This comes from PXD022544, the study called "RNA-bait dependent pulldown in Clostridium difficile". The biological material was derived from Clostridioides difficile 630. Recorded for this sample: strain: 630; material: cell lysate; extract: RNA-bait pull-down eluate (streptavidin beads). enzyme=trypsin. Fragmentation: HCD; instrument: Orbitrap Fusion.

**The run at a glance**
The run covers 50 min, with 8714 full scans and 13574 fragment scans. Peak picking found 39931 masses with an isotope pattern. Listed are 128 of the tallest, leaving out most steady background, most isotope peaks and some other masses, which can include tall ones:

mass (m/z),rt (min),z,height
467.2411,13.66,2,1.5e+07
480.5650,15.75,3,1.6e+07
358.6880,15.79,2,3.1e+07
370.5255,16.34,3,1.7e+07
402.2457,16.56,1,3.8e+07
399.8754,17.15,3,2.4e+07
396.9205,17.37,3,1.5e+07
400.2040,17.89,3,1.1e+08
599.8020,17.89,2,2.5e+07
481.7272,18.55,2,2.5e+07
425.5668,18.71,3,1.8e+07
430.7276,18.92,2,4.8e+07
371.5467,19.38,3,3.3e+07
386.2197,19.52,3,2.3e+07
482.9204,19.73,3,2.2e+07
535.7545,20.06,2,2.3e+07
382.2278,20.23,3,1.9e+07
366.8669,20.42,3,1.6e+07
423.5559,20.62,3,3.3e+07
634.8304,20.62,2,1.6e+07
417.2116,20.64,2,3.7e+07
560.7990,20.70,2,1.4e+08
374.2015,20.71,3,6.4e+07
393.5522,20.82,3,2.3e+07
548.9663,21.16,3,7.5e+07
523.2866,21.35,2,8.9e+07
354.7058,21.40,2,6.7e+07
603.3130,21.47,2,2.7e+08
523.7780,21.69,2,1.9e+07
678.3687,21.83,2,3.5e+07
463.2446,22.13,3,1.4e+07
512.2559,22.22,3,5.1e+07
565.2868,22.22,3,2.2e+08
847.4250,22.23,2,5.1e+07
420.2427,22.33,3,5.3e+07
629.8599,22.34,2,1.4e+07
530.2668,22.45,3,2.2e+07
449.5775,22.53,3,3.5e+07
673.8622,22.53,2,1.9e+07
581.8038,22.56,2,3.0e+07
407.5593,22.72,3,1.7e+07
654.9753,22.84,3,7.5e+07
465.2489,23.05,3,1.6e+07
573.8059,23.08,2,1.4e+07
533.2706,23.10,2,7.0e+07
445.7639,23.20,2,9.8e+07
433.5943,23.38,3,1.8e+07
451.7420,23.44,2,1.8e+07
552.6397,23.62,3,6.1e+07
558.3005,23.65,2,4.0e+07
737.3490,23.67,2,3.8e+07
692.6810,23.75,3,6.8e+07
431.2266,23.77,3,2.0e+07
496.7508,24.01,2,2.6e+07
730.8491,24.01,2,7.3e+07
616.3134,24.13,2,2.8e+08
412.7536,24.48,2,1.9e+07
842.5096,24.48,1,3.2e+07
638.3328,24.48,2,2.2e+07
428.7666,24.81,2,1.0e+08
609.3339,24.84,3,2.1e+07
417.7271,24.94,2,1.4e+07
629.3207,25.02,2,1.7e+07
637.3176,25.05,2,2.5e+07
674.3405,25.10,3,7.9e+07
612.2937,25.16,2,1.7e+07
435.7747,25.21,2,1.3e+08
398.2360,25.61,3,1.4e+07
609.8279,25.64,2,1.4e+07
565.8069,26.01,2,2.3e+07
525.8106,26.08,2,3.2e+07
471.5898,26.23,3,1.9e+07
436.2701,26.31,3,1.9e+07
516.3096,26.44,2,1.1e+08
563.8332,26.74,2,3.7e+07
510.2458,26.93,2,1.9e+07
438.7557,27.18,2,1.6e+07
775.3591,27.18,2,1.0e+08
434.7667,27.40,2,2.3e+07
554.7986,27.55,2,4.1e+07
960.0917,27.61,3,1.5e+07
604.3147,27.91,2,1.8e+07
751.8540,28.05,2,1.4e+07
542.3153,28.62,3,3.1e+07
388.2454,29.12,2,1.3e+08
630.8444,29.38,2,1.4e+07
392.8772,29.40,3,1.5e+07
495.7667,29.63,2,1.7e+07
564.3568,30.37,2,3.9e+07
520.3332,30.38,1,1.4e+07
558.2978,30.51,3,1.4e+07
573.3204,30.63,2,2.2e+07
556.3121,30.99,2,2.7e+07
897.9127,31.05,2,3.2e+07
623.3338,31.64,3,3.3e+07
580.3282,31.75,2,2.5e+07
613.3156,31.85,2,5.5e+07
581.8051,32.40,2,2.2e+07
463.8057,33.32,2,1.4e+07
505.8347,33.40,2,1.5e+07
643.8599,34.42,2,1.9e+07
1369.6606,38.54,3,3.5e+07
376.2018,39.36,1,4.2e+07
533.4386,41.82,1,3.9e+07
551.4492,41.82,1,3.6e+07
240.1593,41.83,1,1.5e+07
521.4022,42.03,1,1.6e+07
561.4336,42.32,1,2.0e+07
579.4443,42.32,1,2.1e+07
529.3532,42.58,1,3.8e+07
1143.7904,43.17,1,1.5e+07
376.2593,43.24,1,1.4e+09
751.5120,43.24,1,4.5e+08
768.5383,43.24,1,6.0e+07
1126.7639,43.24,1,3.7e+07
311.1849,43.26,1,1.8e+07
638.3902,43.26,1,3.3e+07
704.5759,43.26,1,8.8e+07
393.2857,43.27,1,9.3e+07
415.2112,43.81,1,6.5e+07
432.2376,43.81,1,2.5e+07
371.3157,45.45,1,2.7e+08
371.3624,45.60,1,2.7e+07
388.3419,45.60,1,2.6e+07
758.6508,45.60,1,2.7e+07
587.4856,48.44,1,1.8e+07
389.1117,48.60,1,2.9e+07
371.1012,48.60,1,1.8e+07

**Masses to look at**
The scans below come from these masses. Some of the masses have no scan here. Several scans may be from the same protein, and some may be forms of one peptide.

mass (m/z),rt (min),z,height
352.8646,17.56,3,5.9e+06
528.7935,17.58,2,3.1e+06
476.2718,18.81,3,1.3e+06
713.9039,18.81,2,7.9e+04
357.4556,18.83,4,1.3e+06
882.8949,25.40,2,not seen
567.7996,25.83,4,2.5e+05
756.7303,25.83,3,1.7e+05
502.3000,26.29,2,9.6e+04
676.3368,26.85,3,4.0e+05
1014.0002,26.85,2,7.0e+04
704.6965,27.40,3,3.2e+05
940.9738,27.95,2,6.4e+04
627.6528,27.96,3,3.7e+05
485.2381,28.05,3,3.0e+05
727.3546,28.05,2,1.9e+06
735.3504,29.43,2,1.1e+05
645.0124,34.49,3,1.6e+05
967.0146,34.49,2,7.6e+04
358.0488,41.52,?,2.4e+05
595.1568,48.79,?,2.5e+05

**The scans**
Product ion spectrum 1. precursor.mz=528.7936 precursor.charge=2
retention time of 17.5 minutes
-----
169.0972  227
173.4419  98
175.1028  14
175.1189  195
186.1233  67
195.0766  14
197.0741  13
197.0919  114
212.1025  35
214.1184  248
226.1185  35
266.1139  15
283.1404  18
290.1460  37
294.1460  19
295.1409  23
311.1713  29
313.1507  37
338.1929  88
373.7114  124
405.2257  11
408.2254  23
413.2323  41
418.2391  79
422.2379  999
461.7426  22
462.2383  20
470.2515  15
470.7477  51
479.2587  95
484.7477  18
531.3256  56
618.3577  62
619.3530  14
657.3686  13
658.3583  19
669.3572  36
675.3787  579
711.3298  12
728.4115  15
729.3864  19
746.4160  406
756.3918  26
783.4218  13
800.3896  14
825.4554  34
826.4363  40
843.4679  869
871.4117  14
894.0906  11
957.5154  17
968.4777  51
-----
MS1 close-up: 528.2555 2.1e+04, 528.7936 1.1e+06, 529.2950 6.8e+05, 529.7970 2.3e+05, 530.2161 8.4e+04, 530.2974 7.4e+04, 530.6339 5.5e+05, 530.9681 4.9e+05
Peaks accounted for: 175.1189: y1 +R | 290.1460: y2 +D | 418.2391: y3 +K | 531.3256: y4 +I | 618.3577: y5 +S | 675.3787: y6 +G | 338.1929: y6²⁺ | 746.4160: y7 +A | 373.7114: y7²⁺ | 843.4679: y8 +P | 422.2379: y8²⁺ | 957.5154: y9 +N | 479.2587: y9²⁺ | 214.1184: b2 +VN | 311.1713: b3 +P | 657.3686: y6-H2O | 658.3583: y6-NH3 | 728.4115: y7-H2O | 729.3864: y7-NH3 | 825.4554: y8-H2O | 826.4363: y8-NH3 | 413.2323: y8-H2O²⁺ | 470.2515: y9-H2O²⁺ | 470.7477: y9-NH3²⁺ | 197.0919: b2-NH3 | 294.1460: b3-NH3 | 186.1233: a2 | 169.0972: int. PA | 212.1025: int. NP | 226.1185: int. PAG | 283.1404: int. NPA | 313.1507: int. PAGS
Best match: VNPAGSIKDR
Match confidence: high, 99%
Other contenders: nothing close

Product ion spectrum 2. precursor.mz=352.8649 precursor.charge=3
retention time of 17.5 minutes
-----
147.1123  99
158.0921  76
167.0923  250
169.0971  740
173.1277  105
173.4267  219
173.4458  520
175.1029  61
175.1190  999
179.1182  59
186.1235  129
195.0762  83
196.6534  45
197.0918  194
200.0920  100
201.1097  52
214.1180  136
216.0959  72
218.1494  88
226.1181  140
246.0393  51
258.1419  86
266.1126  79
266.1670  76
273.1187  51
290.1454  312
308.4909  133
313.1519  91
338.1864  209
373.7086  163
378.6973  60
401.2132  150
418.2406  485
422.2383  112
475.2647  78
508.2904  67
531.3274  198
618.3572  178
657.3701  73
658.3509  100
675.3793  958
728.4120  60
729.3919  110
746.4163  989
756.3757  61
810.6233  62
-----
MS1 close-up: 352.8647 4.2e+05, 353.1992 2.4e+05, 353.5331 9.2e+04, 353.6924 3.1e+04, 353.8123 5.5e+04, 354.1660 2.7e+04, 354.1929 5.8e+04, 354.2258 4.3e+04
Same neutral mass as scan 1, at another charge and at about the same time. Shared peaks include scan 1's y2, y3, y4, y5, y6, y7, y7²⁺ and y8²⁺.
Peaks accounted for: 175.1190: y1 +R | 290.1454: y2 +D | 418.2406: y3 +K | 531.3274: y4 +I | 266.1670: y4²⁺ | 618.3572: y5 +S | 675.3793: y6 +G | 746.4163: y7 +A | 373.7086: y7²⁺ | 422.2383: y8²⁺ +P | 214.1180: b2 +VN | 158.0921: y1-NH3 | 273.1187: y2-NH3 | 401.2132: y3-NH3 | 201.1097: y3-NH3²⁺ | 657.3701: y6-H2O | 658.3509: y6-NH3 | 728.4120: y7-H2O | 729.3919: y7-NH3 | 197.0918: b2-NH3 | 186.1235: a2 | 169.0971: int. PA | 216.0959: int. AGS | 226.1181: int. PAG | 313.1519: int. PAGS
Best match: VNPAGSIKDR
Match confidence: high, 99%
Other contenders: nothing close

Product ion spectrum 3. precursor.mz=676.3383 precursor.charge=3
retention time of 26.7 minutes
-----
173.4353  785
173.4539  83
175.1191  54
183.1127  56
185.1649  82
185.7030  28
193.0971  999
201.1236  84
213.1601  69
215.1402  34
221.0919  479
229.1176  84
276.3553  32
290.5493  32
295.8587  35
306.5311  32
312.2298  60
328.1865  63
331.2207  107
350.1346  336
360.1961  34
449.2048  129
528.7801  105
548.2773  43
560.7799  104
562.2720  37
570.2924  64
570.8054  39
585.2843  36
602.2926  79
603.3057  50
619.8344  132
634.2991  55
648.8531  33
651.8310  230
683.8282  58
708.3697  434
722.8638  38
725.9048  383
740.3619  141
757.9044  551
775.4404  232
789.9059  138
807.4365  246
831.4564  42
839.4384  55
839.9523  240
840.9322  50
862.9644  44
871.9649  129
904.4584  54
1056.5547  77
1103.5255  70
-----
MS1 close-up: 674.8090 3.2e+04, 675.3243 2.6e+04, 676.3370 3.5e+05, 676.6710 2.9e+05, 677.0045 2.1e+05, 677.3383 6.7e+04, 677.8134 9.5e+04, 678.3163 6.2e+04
Peaks accounted for: 175.1191: y1 +R | 331.2207: y2 +R | 560.7799: y9²⁺ | 634.2991: y10²⁺ +M[+15.9949] | 683.8282: y11²⁺ +V | 740.3619: y12²⁺ +I | 789.9059: y13²⁺ +V | 839.4384: y14²⁺ +V | 221.0919: b2 +GY | 350.1346: b3 +E | 449.2048: b4 +V | 548.2773: b5 +V | 1103.5255: y9-NH3 | 528.7801: y9-CH4SO²⁺ | 602.2926: y10-CH4SO²⁺ | 651.8310: y11-CH4SO²⁺ | 708.3697: y12-CH4SO²⁺ | 757.9044: y13-CH4SO²⁺ | 807.4365: y14-CH4SO²⁺ | 193.0971: a2 | 312.2298: int. VVI | 328.1865: int. EVV | 360.1961: int. IVM[+15.9949]
Best match: GYEVVIVM[+15.9949]PETM[+15.9949]SVERR
Match confidence: high, 99%
Other contenders: nothing close

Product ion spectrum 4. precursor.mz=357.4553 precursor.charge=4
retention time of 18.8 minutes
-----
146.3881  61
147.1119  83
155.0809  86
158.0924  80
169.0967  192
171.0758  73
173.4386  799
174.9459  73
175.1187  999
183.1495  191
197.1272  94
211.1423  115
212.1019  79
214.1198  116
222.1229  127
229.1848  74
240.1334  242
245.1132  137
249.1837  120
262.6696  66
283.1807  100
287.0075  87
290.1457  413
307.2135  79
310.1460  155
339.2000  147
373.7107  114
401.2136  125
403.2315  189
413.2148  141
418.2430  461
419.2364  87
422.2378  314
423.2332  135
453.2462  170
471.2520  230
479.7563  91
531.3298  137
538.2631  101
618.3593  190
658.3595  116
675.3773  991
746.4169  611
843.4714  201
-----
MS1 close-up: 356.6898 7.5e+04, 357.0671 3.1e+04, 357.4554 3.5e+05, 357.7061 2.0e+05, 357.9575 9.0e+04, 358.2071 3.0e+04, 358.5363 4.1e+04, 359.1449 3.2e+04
Relative to scan 2, this peptide measures about 370.22 Da heavier. The peaks in common include scan 2's y2, y3, y4, y5, y6, y7, y7²⁺ and y8²⁺.
Peaks accounted for: 175.1187: y1 +R | 290.1457: y2 +D | 418.2430: y3 +K | 531.3298: y4 +I | 618.3593: y5 +S | 675.3773: y6 +G | 746.4169: y7 +A | 373.7107: y7²⁺ | 843.4714: y8 +P | 422.2378: y8²⁺ | 158.0924: y1-NH3 | 401.2136: y3-NH3 | 658.3595: y6-NH3 | 169.0967: int. PA | 212.1019: int. NP | 214.1198: int. VN
Best match: LEKVNPAGSIKDR
Match confidence: high, 99%
Other contenders: nothing close

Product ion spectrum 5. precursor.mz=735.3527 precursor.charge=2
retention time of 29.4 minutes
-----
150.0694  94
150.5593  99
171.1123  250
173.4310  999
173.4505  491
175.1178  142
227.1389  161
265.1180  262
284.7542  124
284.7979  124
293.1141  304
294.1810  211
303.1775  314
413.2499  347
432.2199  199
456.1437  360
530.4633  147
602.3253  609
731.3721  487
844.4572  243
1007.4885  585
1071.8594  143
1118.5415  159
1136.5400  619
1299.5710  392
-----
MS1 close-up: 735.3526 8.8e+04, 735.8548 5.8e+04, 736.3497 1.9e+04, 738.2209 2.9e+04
Peaks accounted for: 175.1178: y1 +R | 303.1775: y2 +Q | 432.2199: y3 +E | 602.3253: y5 +GL | 731.3721: y6 +E | 844.4572: y7 +L | 1007.4885: y8 +M[+31.9898] | 1136.5400: y9 +E | 1299.5710: y10 +Y | 171.1123: b2 +AV | 265.1180: int. YE-CO | 293.1141: int. YE | 456.1437: int. YEM[+31.9898]
Best match: AVYEM[+31.9898]LEGLEQR
Match confidence: fairly high, 90%
Other contenders: nothing close

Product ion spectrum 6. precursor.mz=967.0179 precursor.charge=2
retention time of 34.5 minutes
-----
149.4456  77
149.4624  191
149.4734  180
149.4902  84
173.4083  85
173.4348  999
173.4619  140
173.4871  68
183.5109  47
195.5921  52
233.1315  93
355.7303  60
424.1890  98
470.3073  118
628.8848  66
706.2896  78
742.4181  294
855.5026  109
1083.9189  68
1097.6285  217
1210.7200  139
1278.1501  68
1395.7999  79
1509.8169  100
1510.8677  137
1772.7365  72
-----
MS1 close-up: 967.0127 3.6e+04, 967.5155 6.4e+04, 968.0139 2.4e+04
Peaks accounted for: 470.3073: y4 | 742.4181: y7 +GNT | 855.5026: y8 +I | 1097.6285: y10 +EL | 1210.7200: y11 +L | 1395.7999: y13 +NA | 424.1890: b3 +M[+15.9949]LY | 706.2896: b6-NH3 | 233.1315: a2
Best match: M[+15.9949]LYNNALELIGNTPVVR
Match confidence: fairly high, 90%
Other contenders: nothing close

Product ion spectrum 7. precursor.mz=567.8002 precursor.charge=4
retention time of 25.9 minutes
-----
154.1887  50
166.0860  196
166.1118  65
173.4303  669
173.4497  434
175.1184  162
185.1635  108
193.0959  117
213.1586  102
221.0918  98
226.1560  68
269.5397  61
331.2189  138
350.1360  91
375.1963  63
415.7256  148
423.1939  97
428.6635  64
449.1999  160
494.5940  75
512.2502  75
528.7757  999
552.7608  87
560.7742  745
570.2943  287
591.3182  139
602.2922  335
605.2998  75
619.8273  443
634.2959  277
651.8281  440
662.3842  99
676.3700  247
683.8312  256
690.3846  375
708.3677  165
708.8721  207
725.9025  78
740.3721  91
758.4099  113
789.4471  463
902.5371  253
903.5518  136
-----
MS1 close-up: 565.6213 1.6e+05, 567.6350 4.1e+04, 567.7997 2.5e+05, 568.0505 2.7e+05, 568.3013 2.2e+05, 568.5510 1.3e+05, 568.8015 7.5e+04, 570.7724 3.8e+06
Against scan 3, this peptide measures about 241.18 Da heavier. Recurring here: that scan's y1, y2, y9²⁺, y10²⁺, y11²⁺ and y12²⁺. Moved by the same mass: that scan's b3 to 591.3182 (b5 here), b4 to 690.3846 (b6 here), b5 to 789.4471 (b7 here).
Peaks accounted for: 175.1184: y1 +R | 331.2189: y2 +R | 166.1118: y2²⁺ | 512.2502: y8²⁺ | 560.7742: y9²⁺ +P | 634.2959: y10²⁺ +M[+15.9949] | 423.1939: y10³⁺ | 683.8312: y11²⁺ +V | 740.3721: y12²⁺ +I | 591.3182: b5 | 690.3846: b6 +V | 789.4471: b7 +V | 902.5371: b8 +I | 528.7757: y9-CH4SO²⁺ | 602.2922: y10-CH4SO²⁺ | 651.8281: y11-CH4SO²⁺ | 708.3677: y12-CH4SO²⁺ | 662.3842: a6 | 350.1360: int. GYE | 708.8721: y12-CH4SO²⁺+i
Best match: LKGYEVVIVM[+15.9949]PETM[+15.9949]SVERR
Match confidence: high, 99%
Other contenders: nothing close

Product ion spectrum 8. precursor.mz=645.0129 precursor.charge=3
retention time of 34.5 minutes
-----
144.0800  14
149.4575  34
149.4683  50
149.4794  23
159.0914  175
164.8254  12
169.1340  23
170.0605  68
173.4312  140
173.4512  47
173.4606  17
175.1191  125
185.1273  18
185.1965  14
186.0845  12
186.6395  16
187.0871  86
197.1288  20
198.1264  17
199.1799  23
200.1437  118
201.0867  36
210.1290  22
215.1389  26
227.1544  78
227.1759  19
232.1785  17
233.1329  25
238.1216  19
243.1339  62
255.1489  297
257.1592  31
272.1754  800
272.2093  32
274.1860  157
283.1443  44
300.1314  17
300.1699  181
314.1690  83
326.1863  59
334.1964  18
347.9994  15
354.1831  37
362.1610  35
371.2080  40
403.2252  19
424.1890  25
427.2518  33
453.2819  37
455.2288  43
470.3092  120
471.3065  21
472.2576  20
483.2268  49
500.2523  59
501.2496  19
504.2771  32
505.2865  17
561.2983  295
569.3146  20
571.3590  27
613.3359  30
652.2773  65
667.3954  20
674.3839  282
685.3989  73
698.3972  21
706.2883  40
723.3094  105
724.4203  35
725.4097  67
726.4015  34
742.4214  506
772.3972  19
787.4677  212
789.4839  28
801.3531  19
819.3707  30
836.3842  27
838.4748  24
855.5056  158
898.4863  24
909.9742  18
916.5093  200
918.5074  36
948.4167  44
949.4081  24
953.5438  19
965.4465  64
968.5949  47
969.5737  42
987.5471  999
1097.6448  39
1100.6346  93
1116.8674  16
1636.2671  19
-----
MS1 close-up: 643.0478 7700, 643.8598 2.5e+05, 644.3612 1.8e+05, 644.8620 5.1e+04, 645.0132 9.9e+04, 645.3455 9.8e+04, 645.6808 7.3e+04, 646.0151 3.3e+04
Same neutral mass as scan 6, at another charge and at about the same time. Recurring here: that scan's b3, y4, y7, y8 and y10.
Peaks accounted for: 175.1191: y1 +R | 274.1860: y2 +V | 470.3092: y4 +PV | 571.3590: y5 +T | 685.3989: y6 +N | 742.4214: y7 +G | 855.5056: y8 +I | 968.5949: y9 +L | 1097.6448: y10 +E | 698.3972: y13²⁺ +NAL | 424.1890: b3 +M[+15.9949]LY | 652.2773: b5 +NN | 723.3094: b6 +A | 836.3842: b7 +L | 965.4465: b8 +E | 257.1592: y2-NH3 | 453.2819: y4-NH3 | 667.3954: y6-H2O | 334.1964: y6-H2O²⁺ | 724.4203: y7-H2O | 838.4748: y8-NH3 | 197.1288: b2-CH4SO | 706.2883: b6-NH3 | 772.3972: b7-CH4SO | 819.3707: b7-NH3 | 948.4167: b8-NH3 | 233.1329: a2 | 300.1314: int. NNA | 314.1690: int. ALE
Best match: M[+15.9949]LYNNALELIGNTPVVR
Match confidence: high, 99%
Other contenders: nothing close

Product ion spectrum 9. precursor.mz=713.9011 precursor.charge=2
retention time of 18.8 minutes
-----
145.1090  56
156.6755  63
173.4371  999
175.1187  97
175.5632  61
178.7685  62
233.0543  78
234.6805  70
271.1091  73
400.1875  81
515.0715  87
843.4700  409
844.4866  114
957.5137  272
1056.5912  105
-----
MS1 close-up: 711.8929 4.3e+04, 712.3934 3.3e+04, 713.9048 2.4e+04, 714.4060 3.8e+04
Against scan 1, this peptide measures about 370.22 Da heavier. Shared peaks include that scan's y1, y8 and y9.
Peaks accounted for: 175.1187: y1 +R | 843.4700: y8 | 957.5137: y9 +N | 1056.5912: y10 +V
Best match: LEKVNPAGSIKDR
Match confidence: fairly high, 90%
Other contenders: nothing close

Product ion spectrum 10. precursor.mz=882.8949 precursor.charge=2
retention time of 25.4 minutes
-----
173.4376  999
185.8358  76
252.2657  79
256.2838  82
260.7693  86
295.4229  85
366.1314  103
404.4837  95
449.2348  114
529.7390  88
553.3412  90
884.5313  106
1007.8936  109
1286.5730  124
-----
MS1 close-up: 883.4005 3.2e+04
Peaks accounted for: 449.2348: y4 | 1286.5730: y11 | 366.1314: b3 +YSD
Best match: YSDISEDTEYISQSK
Match confidence: low, 60%
Other contenders: anything else - low, 40%

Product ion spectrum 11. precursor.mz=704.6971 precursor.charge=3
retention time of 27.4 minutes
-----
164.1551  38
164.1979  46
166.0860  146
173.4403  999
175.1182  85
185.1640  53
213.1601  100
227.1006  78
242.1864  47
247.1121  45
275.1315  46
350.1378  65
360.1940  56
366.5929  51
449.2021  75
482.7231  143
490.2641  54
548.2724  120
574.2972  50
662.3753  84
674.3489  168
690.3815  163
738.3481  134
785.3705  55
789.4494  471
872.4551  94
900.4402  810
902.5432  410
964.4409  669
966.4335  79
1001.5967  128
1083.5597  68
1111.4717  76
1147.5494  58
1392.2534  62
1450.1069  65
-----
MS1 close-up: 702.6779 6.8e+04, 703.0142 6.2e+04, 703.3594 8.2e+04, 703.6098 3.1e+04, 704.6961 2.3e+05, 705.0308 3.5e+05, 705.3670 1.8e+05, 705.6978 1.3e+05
Relative to scan 7, the neutral mass is about 156.10 Da lighter. The peaks in common include scan 7's b6, b7, b8 and y1. Shifted by that mass, divided by the ion's charge: that scan's y9²⁺ to 482.7231 (y8²⁺ here).
Peaks accounted for: 175.1182: y1 +R | 490.2641: y4 +SVE | 738.3481: y6 +TM[+15.9949] | 964.4409: y8 +PE | 482.7231: y8²⁺ | 1111.4717: y9 +M[+15.9949] | 242.1864: b2 +LK | 690.3815: b6 | 789.4494: b7 +V | 902.5432: b8 +I | 1001.5967: b9 +V | 674.3489: y6-CH4SO | 900.4402: y8-CH4SO | 574.2972: b5-NH3 | 185.1640: int. VI-CO | 213.1601: int. VI | 227.1006: int. PE | 247.1121: int. VM[+15.9949] | 360.1940: int. IVM[+15.9949] | 449.2021: int. GYEV
Best match: LKGYEVVIVM[+15.9949]PETM[+15.9949]SVER
Match confidence: high, 99%
Other contenders: nothing close

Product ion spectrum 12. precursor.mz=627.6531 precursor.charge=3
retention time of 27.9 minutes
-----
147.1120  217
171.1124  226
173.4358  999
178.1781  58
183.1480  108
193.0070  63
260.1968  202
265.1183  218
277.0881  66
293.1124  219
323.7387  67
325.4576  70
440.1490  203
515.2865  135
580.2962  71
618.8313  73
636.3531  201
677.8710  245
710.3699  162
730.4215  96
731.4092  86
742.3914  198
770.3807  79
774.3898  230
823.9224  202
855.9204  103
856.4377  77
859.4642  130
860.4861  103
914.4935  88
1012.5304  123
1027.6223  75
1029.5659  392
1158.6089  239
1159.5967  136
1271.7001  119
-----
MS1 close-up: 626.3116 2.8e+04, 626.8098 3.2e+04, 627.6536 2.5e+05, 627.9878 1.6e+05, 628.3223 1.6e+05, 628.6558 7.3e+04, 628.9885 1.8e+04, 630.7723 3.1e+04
Peaks accounted for: 147.1120: y1 +K | 260.1968: y2 +L | 730.4215: y6 | 859.4642: y7 +E | 1029.5659: y9 +GL | 515.2865: y9²⁺ | 1158.6089: y10 +E | 1271.7001: y11 +L | 636.3531: y11²⁺ | 774.3898: y13²⁺ +EM[+15.9949] | 855.9204: y14²⁺ +Y | 171.1124: b2 +AV | 1012.5304: y9-NH3 | 742.3914: y13-CH4SO²⁺ | 823.9224: y14-CH4SO²⁺ | 440.1490: int. YEM[+15.9949]
Best match: AVYEM[+15.9949]LEGLEQRGELK
Match confidence: high, 99%
Other contenders: nothing close

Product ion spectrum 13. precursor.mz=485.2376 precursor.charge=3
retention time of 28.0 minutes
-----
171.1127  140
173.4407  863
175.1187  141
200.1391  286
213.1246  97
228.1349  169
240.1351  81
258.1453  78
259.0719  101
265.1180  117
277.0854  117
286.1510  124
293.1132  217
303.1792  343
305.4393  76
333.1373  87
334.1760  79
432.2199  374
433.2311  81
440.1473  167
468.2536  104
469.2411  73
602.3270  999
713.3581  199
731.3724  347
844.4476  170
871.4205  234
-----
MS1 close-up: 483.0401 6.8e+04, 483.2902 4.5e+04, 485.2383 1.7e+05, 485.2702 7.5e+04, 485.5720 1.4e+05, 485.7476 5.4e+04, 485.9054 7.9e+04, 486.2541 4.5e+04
Compared with scan 12, the neutral mass is about 427.25 Da lighter. Shared peaks include that scan's b2. Shifted by that mass: that scan's y6 to 303.1792 (y2 here), y7 to 432.2199 (y3 here), y9 to 602.3270 (y5 here), y10 to 731.3724 (y6 here), y11 to 844.4476 (y7 here).
Peaks accounted for: 175.1187: y1 +R | 303.1792: y2 +Q | 432.2199: y3 +E | 602.3270: y5 +GL | 731.3724: y6 +E | 844.4476: y7 +L | 171.1127: b2 +AV | 334.1760: b3 +Y | 286.1510: y2-NH3 | 713.3581: y6-H2O | 265.1180: int. YE-CO | 277.0854: int. EM[+15.9949] | 293.1132: int. YE | 440.1473: int. YEM[+15.9949]
Best match: AVYEM[+15.9949]LEGLEQR
Match confidence: high, 99%
Other contenders: nothing close

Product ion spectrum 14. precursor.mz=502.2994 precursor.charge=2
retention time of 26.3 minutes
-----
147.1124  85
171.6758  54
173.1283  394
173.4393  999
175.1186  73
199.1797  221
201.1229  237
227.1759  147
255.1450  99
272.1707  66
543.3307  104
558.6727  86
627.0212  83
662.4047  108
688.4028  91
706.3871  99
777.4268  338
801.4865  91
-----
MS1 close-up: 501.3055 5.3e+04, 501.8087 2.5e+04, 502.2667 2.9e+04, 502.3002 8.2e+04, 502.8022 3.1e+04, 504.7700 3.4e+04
Peaks accounted for: 175.1186: y1 +R | 272.1707: y2 +P | 543.3307: y5 +TAV | 706.3871: y6 +Y | 777.4268: y7 +A | 227.1759: b2 +LI | 255.1450: y2-NH3 | 199.1797: a2
Best match: LIAYTAVPR
Match confidence: high, 99%
Other contenders: nothing close

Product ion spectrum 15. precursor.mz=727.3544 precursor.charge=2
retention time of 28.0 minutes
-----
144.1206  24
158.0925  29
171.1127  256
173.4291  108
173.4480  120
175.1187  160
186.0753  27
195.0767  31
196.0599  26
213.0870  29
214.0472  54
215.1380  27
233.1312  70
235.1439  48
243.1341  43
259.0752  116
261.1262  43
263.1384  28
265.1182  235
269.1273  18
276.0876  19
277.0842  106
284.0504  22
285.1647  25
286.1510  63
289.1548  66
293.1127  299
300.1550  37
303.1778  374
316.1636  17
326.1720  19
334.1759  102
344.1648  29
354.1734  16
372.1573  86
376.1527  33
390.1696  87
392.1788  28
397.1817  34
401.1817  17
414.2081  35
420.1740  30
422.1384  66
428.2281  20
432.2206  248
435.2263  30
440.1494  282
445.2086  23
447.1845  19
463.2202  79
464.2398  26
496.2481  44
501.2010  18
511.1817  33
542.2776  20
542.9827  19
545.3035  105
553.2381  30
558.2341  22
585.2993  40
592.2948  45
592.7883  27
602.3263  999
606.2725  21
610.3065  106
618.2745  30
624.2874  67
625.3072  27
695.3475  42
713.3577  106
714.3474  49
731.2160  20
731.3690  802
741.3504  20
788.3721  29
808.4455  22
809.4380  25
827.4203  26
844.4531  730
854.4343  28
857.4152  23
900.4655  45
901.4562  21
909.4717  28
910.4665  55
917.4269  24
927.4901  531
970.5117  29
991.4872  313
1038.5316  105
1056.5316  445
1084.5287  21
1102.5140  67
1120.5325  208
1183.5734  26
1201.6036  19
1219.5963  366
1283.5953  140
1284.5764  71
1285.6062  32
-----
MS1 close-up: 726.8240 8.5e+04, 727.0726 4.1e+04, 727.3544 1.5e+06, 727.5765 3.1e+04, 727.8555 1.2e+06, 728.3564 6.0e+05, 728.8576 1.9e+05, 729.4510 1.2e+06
The same neutral mass as scan 13, in a different charge state and at about the same time. Shared peaks include that scan's b2, b3, y1, y2, y3, y5, y6 and y7.
Peaks accounted for: 175.1187: y1 +R | 303.1778: y2 +Q | 432.2206: y3 +E | 545.3035: y4 +L | 602.3263: y5 +G | 731.3690: y6 +E | 844.4531: y7 +L | 991.4872: y8 +M[+15.9949] | 496.2481: y8²⁺ | 1120.5325: y9 +E | 1283.5953: y10 +Y | 171.1127: b2 +AV | 334.1759: b3 +Y | 463.2202: b4 +E | 158.0925: y1-NH3 | 285.1647: y2-H2O | 286.1510: y2-NH3 | 414.2081: y3-H2O | 585.2993: y5-NH3 | 713.3577: y6-H2O | 714.3474: y6-NH3 | 827.4203: y7-NH3 | 927.4901: y8-CH4SO | 1056.5316: y9-CH4SO | 1102.5140: y9-H2O | 1219.5963: y10-CH4SO | 316.1636: b3-H2O | 445.2086: b4-H2O | 435.2263: a4 | 215.1380: int. LE-CO | 233.1312: int. M[+15.9949]L-CO | 235.1439: int. VY-CO | 243.1341: int. LE | 259.0752: int. EM[+15.9949]-H2O | 261.1262: int. M[+15.9949]L | 263.1384: int. VY | 265.1182: int. YE-CO | 277.0842: int. EM[+15.9949] | 293.1127: int. YE | 300.1550: int. LEG | 372.1573: int. EM[+15.9949]L-H2O | 390.1696: int. EM[+15.9949]L | 392.1788: int. VYE | 422.1384: int. YEM[+15.9949]-H2O | 440.1494: int. YEM[+15.9949]
Best match: AVYEM[+15.9949]LEGLEQR
Match confidence: high, 99%
Other contenders: nothing close

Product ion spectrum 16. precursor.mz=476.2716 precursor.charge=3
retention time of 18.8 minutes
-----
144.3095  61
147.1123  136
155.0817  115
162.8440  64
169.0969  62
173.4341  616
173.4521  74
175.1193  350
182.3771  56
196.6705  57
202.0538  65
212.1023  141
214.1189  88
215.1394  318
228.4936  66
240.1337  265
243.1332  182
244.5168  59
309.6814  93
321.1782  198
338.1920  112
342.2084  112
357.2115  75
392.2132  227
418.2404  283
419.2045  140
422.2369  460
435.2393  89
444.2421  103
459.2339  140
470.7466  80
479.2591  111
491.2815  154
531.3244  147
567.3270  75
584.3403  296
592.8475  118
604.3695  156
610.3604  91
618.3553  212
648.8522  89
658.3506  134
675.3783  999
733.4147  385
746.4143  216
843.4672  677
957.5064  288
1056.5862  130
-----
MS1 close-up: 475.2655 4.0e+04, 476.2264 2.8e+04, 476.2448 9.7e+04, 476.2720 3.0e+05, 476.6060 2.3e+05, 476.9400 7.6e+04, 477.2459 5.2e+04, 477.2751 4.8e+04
Same neutral mass as scan 4, at another charge and at about the same time. Recurring here: that scan's y1, y3, y4, y5, y6, y7, y8 and y8²⁺.
Peaks accounted for: 175.1193: y1 +R | 418.2404: y3 +KD | 531.3244: y4 +I | 618.3553: y5 +S | 309.6814: y5²⁺ | 675.3783: y6 +G | 338.1920: y6²⁺ | 746.4143: y7 +A | 843.4672: y8 +P | 422.2369: y8²⁺ | 957.5064: y9 +N | 479.2591: y9²⁺ | 1056.5862: y10 +V | 243.1332: b2 +LE | 584.3403: b5 +KVN | 658.3506: y6-NH3 | 470.7466: y9-NH3²⁺ | 648.8522: y12-NH3²⁺ | 215.1394: a2 | 169.0969: int. PA | 212.1023: int. NP | 214.1189: int. VN | 357.2115: int. EKV | 444.2421: int. SIKD
Best match: LEKVNPAGSIKDR
Match confidence: high, 99%
Other contenders: nothing close
Likely interfering peptide: AM[+15.9949]ELVASSK [z=2] - 147.1123: y1 | 321.1782: y3 | 392.2132: y4 | 491.2815: y5 | 604.3695: y6

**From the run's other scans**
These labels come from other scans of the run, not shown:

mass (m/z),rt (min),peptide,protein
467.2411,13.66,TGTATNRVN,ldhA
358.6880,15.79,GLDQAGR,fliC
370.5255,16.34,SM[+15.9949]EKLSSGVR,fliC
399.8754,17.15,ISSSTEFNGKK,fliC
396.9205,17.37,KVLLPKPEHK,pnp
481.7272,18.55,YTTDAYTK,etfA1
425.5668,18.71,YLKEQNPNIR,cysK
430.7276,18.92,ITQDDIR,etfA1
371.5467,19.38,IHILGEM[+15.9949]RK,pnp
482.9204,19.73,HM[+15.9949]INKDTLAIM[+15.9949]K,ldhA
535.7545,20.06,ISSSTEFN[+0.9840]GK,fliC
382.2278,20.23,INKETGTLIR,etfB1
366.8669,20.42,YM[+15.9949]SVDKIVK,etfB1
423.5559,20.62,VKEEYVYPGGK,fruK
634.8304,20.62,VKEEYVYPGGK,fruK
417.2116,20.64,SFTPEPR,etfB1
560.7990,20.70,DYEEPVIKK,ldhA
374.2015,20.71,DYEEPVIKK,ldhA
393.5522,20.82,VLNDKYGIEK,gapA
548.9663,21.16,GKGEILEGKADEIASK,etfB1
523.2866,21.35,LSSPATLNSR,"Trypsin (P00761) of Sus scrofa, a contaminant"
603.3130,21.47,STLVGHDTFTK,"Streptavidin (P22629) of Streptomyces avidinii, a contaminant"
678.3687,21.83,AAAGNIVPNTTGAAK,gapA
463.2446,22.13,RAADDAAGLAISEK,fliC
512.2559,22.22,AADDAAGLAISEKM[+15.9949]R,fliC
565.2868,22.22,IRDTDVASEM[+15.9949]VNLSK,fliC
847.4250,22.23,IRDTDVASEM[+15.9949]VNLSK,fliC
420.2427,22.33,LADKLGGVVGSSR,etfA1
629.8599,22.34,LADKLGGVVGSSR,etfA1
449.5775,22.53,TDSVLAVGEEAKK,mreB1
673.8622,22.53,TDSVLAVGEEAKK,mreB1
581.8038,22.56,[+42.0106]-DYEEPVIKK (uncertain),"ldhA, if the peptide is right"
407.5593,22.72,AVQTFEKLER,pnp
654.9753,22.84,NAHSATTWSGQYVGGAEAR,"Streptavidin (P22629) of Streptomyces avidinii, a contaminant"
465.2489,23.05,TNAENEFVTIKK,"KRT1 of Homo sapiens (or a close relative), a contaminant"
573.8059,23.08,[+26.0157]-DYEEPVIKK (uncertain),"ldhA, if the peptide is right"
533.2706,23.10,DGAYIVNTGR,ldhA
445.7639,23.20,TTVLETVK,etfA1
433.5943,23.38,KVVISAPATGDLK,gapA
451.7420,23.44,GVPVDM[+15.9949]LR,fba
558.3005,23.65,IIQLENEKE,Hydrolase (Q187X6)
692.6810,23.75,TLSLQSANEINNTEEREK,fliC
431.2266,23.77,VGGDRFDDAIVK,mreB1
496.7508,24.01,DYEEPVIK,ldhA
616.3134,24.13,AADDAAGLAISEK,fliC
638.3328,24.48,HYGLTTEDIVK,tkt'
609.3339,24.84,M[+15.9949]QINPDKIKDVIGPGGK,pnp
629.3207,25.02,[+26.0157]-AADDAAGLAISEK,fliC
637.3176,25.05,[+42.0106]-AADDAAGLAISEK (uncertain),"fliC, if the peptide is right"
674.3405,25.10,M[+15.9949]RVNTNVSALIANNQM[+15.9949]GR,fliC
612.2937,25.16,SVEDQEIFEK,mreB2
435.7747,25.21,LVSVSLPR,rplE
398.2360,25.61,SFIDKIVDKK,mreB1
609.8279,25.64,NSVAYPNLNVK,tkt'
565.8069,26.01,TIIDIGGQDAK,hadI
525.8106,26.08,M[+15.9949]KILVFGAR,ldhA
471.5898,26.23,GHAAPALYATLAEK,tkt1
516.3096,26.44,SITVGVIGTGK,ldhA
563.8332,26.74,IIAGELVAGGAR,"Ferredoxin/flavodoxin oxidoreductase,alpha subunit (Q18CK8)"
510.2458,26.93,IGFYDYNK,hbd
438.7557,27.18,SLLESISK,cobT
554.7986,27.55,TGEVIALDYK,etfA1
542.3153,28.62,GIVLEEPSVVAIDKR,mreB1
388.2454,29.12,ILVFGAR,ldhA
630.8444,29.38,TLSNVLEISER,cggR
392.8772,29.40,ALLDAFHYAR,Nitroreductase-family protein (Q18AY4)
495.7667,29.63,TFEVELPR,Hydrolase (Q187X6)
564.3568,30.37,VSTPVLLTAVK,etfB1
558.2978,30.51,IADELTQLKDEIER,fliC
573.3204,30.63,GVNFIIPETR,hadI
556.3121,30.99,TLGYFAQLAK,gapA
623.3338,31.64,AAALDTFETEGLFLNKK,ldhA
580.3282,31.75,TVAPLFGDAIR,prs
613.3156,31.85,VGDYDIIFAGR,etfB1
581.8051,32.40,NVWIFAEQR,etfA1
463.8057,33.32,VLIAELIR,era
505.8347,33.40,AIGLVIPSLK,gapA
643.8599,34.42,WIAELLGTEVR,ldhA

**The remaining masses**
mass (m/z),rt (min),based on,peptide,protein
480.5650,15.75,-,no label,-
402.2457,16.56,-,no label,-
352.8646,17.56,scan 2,VNPAGSIKDR,cysK
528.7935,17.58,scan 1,VNPAGSIKDR,cysK
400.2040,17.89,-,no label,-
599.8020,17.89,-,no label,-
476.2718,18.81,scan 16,LEKVNPAGSIKDR,cysK
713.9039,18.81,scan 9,LEKVNPAGSIKDR,cysK
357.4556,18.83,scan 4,LEKVNPAGSIKDR,cysK
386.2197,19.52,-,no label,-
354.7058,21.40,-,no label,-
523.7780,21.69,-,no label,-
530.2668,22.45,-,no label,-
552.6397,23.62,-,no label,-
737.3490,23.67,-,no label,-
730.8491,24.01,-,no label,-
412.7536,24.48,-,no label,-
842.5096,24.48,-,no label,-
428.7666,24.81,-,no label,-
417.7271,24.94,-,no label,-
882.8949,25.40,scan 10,YSDISEDTEYISQSK (uncertain),"Transcriptional regulator, sigma-54-dependent (Q188I7), if the peptide is right"
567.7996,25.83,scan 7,LKGYEVVIVM[+15.9949]PETM[+15.9949]SVERR,cysK
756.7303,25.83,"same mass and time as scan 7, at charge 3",LKGYEVVIVM[+15.9949]PETM[+15.9949]SVERR,cysK
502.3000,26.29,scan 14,LIAYTAVPR,"Transcriptional regulator, sigma-54-dependent (Q188I7)"
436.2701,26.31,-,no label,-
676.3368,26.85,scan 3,GYEVVIVM[+15.9949]PETM[+15.9949]SVERR,cysK
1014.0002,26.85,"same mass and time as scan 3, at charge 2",GYEVVIVM[+15.9949]PETM[+15.9949]SVERR,cysK
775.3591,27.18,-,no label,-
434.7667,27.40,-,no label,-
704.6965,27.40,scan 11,LKGYEVVIVM[+15.9949]PETM[+15.9949]SVER,cysK
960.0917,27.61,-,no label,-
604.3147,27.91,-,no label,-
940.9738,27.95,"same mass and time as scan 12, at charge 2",AVYEM[+15.9949]LEGLEQRGELK,cysK
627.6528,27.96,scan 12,AVYEM[+15.9949]LEGLEQRGELK,cysK
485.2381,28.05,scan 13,AVYEM[+15.9949]LEGLEQR,cysK
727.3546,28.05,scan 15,AVYEM[+15.9949]LEGLEQR,cysK
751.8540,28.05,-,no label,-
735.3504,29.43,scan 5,AVYEM[+31.9898]LEGLEQR,cysK
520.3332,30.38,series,"probably a PEG-type polymer or detergent, one of a series with steps of C2H4O",-
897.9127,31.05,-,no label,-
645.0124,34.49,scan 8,M[+15.9949]LYNNALELIGNTPVVR,cysK
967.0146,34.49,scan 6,M[+15.9949]LYNNALELIGNTPVVR,cysK
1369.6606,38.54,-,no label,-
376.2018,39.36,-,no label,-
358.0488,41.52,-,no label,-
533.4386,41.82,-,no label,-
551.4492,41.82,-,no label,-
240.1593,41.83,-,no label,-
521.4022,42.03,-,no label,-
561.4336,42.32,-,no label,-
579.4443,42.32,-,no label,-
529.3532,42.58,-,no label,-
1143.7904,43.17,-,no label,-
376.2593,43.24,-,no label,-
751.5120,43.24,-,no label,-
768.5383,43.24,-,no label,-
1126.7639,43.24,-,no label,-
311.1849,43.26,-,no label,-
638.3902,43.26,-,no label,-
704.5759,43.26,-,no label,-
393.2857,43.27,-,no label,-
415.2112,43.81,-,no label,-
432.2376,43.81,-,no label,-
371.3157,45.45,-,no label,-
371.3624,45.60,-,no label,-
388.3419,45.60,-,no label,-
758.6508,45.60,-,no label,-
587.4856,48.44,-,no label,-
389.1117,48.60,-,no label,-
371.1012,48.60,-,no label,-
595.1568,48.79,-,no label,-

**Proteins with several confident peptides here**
- Scans 1, 2, 3, 4, 5, 6, 7, 8, 9, 11, 12, 13, 15 and 16: 8 peptides of Cysteine synthase (cysK, Q186F0). These scans cover residues 1-17, 34-62 and 85-103 of its 302 residues.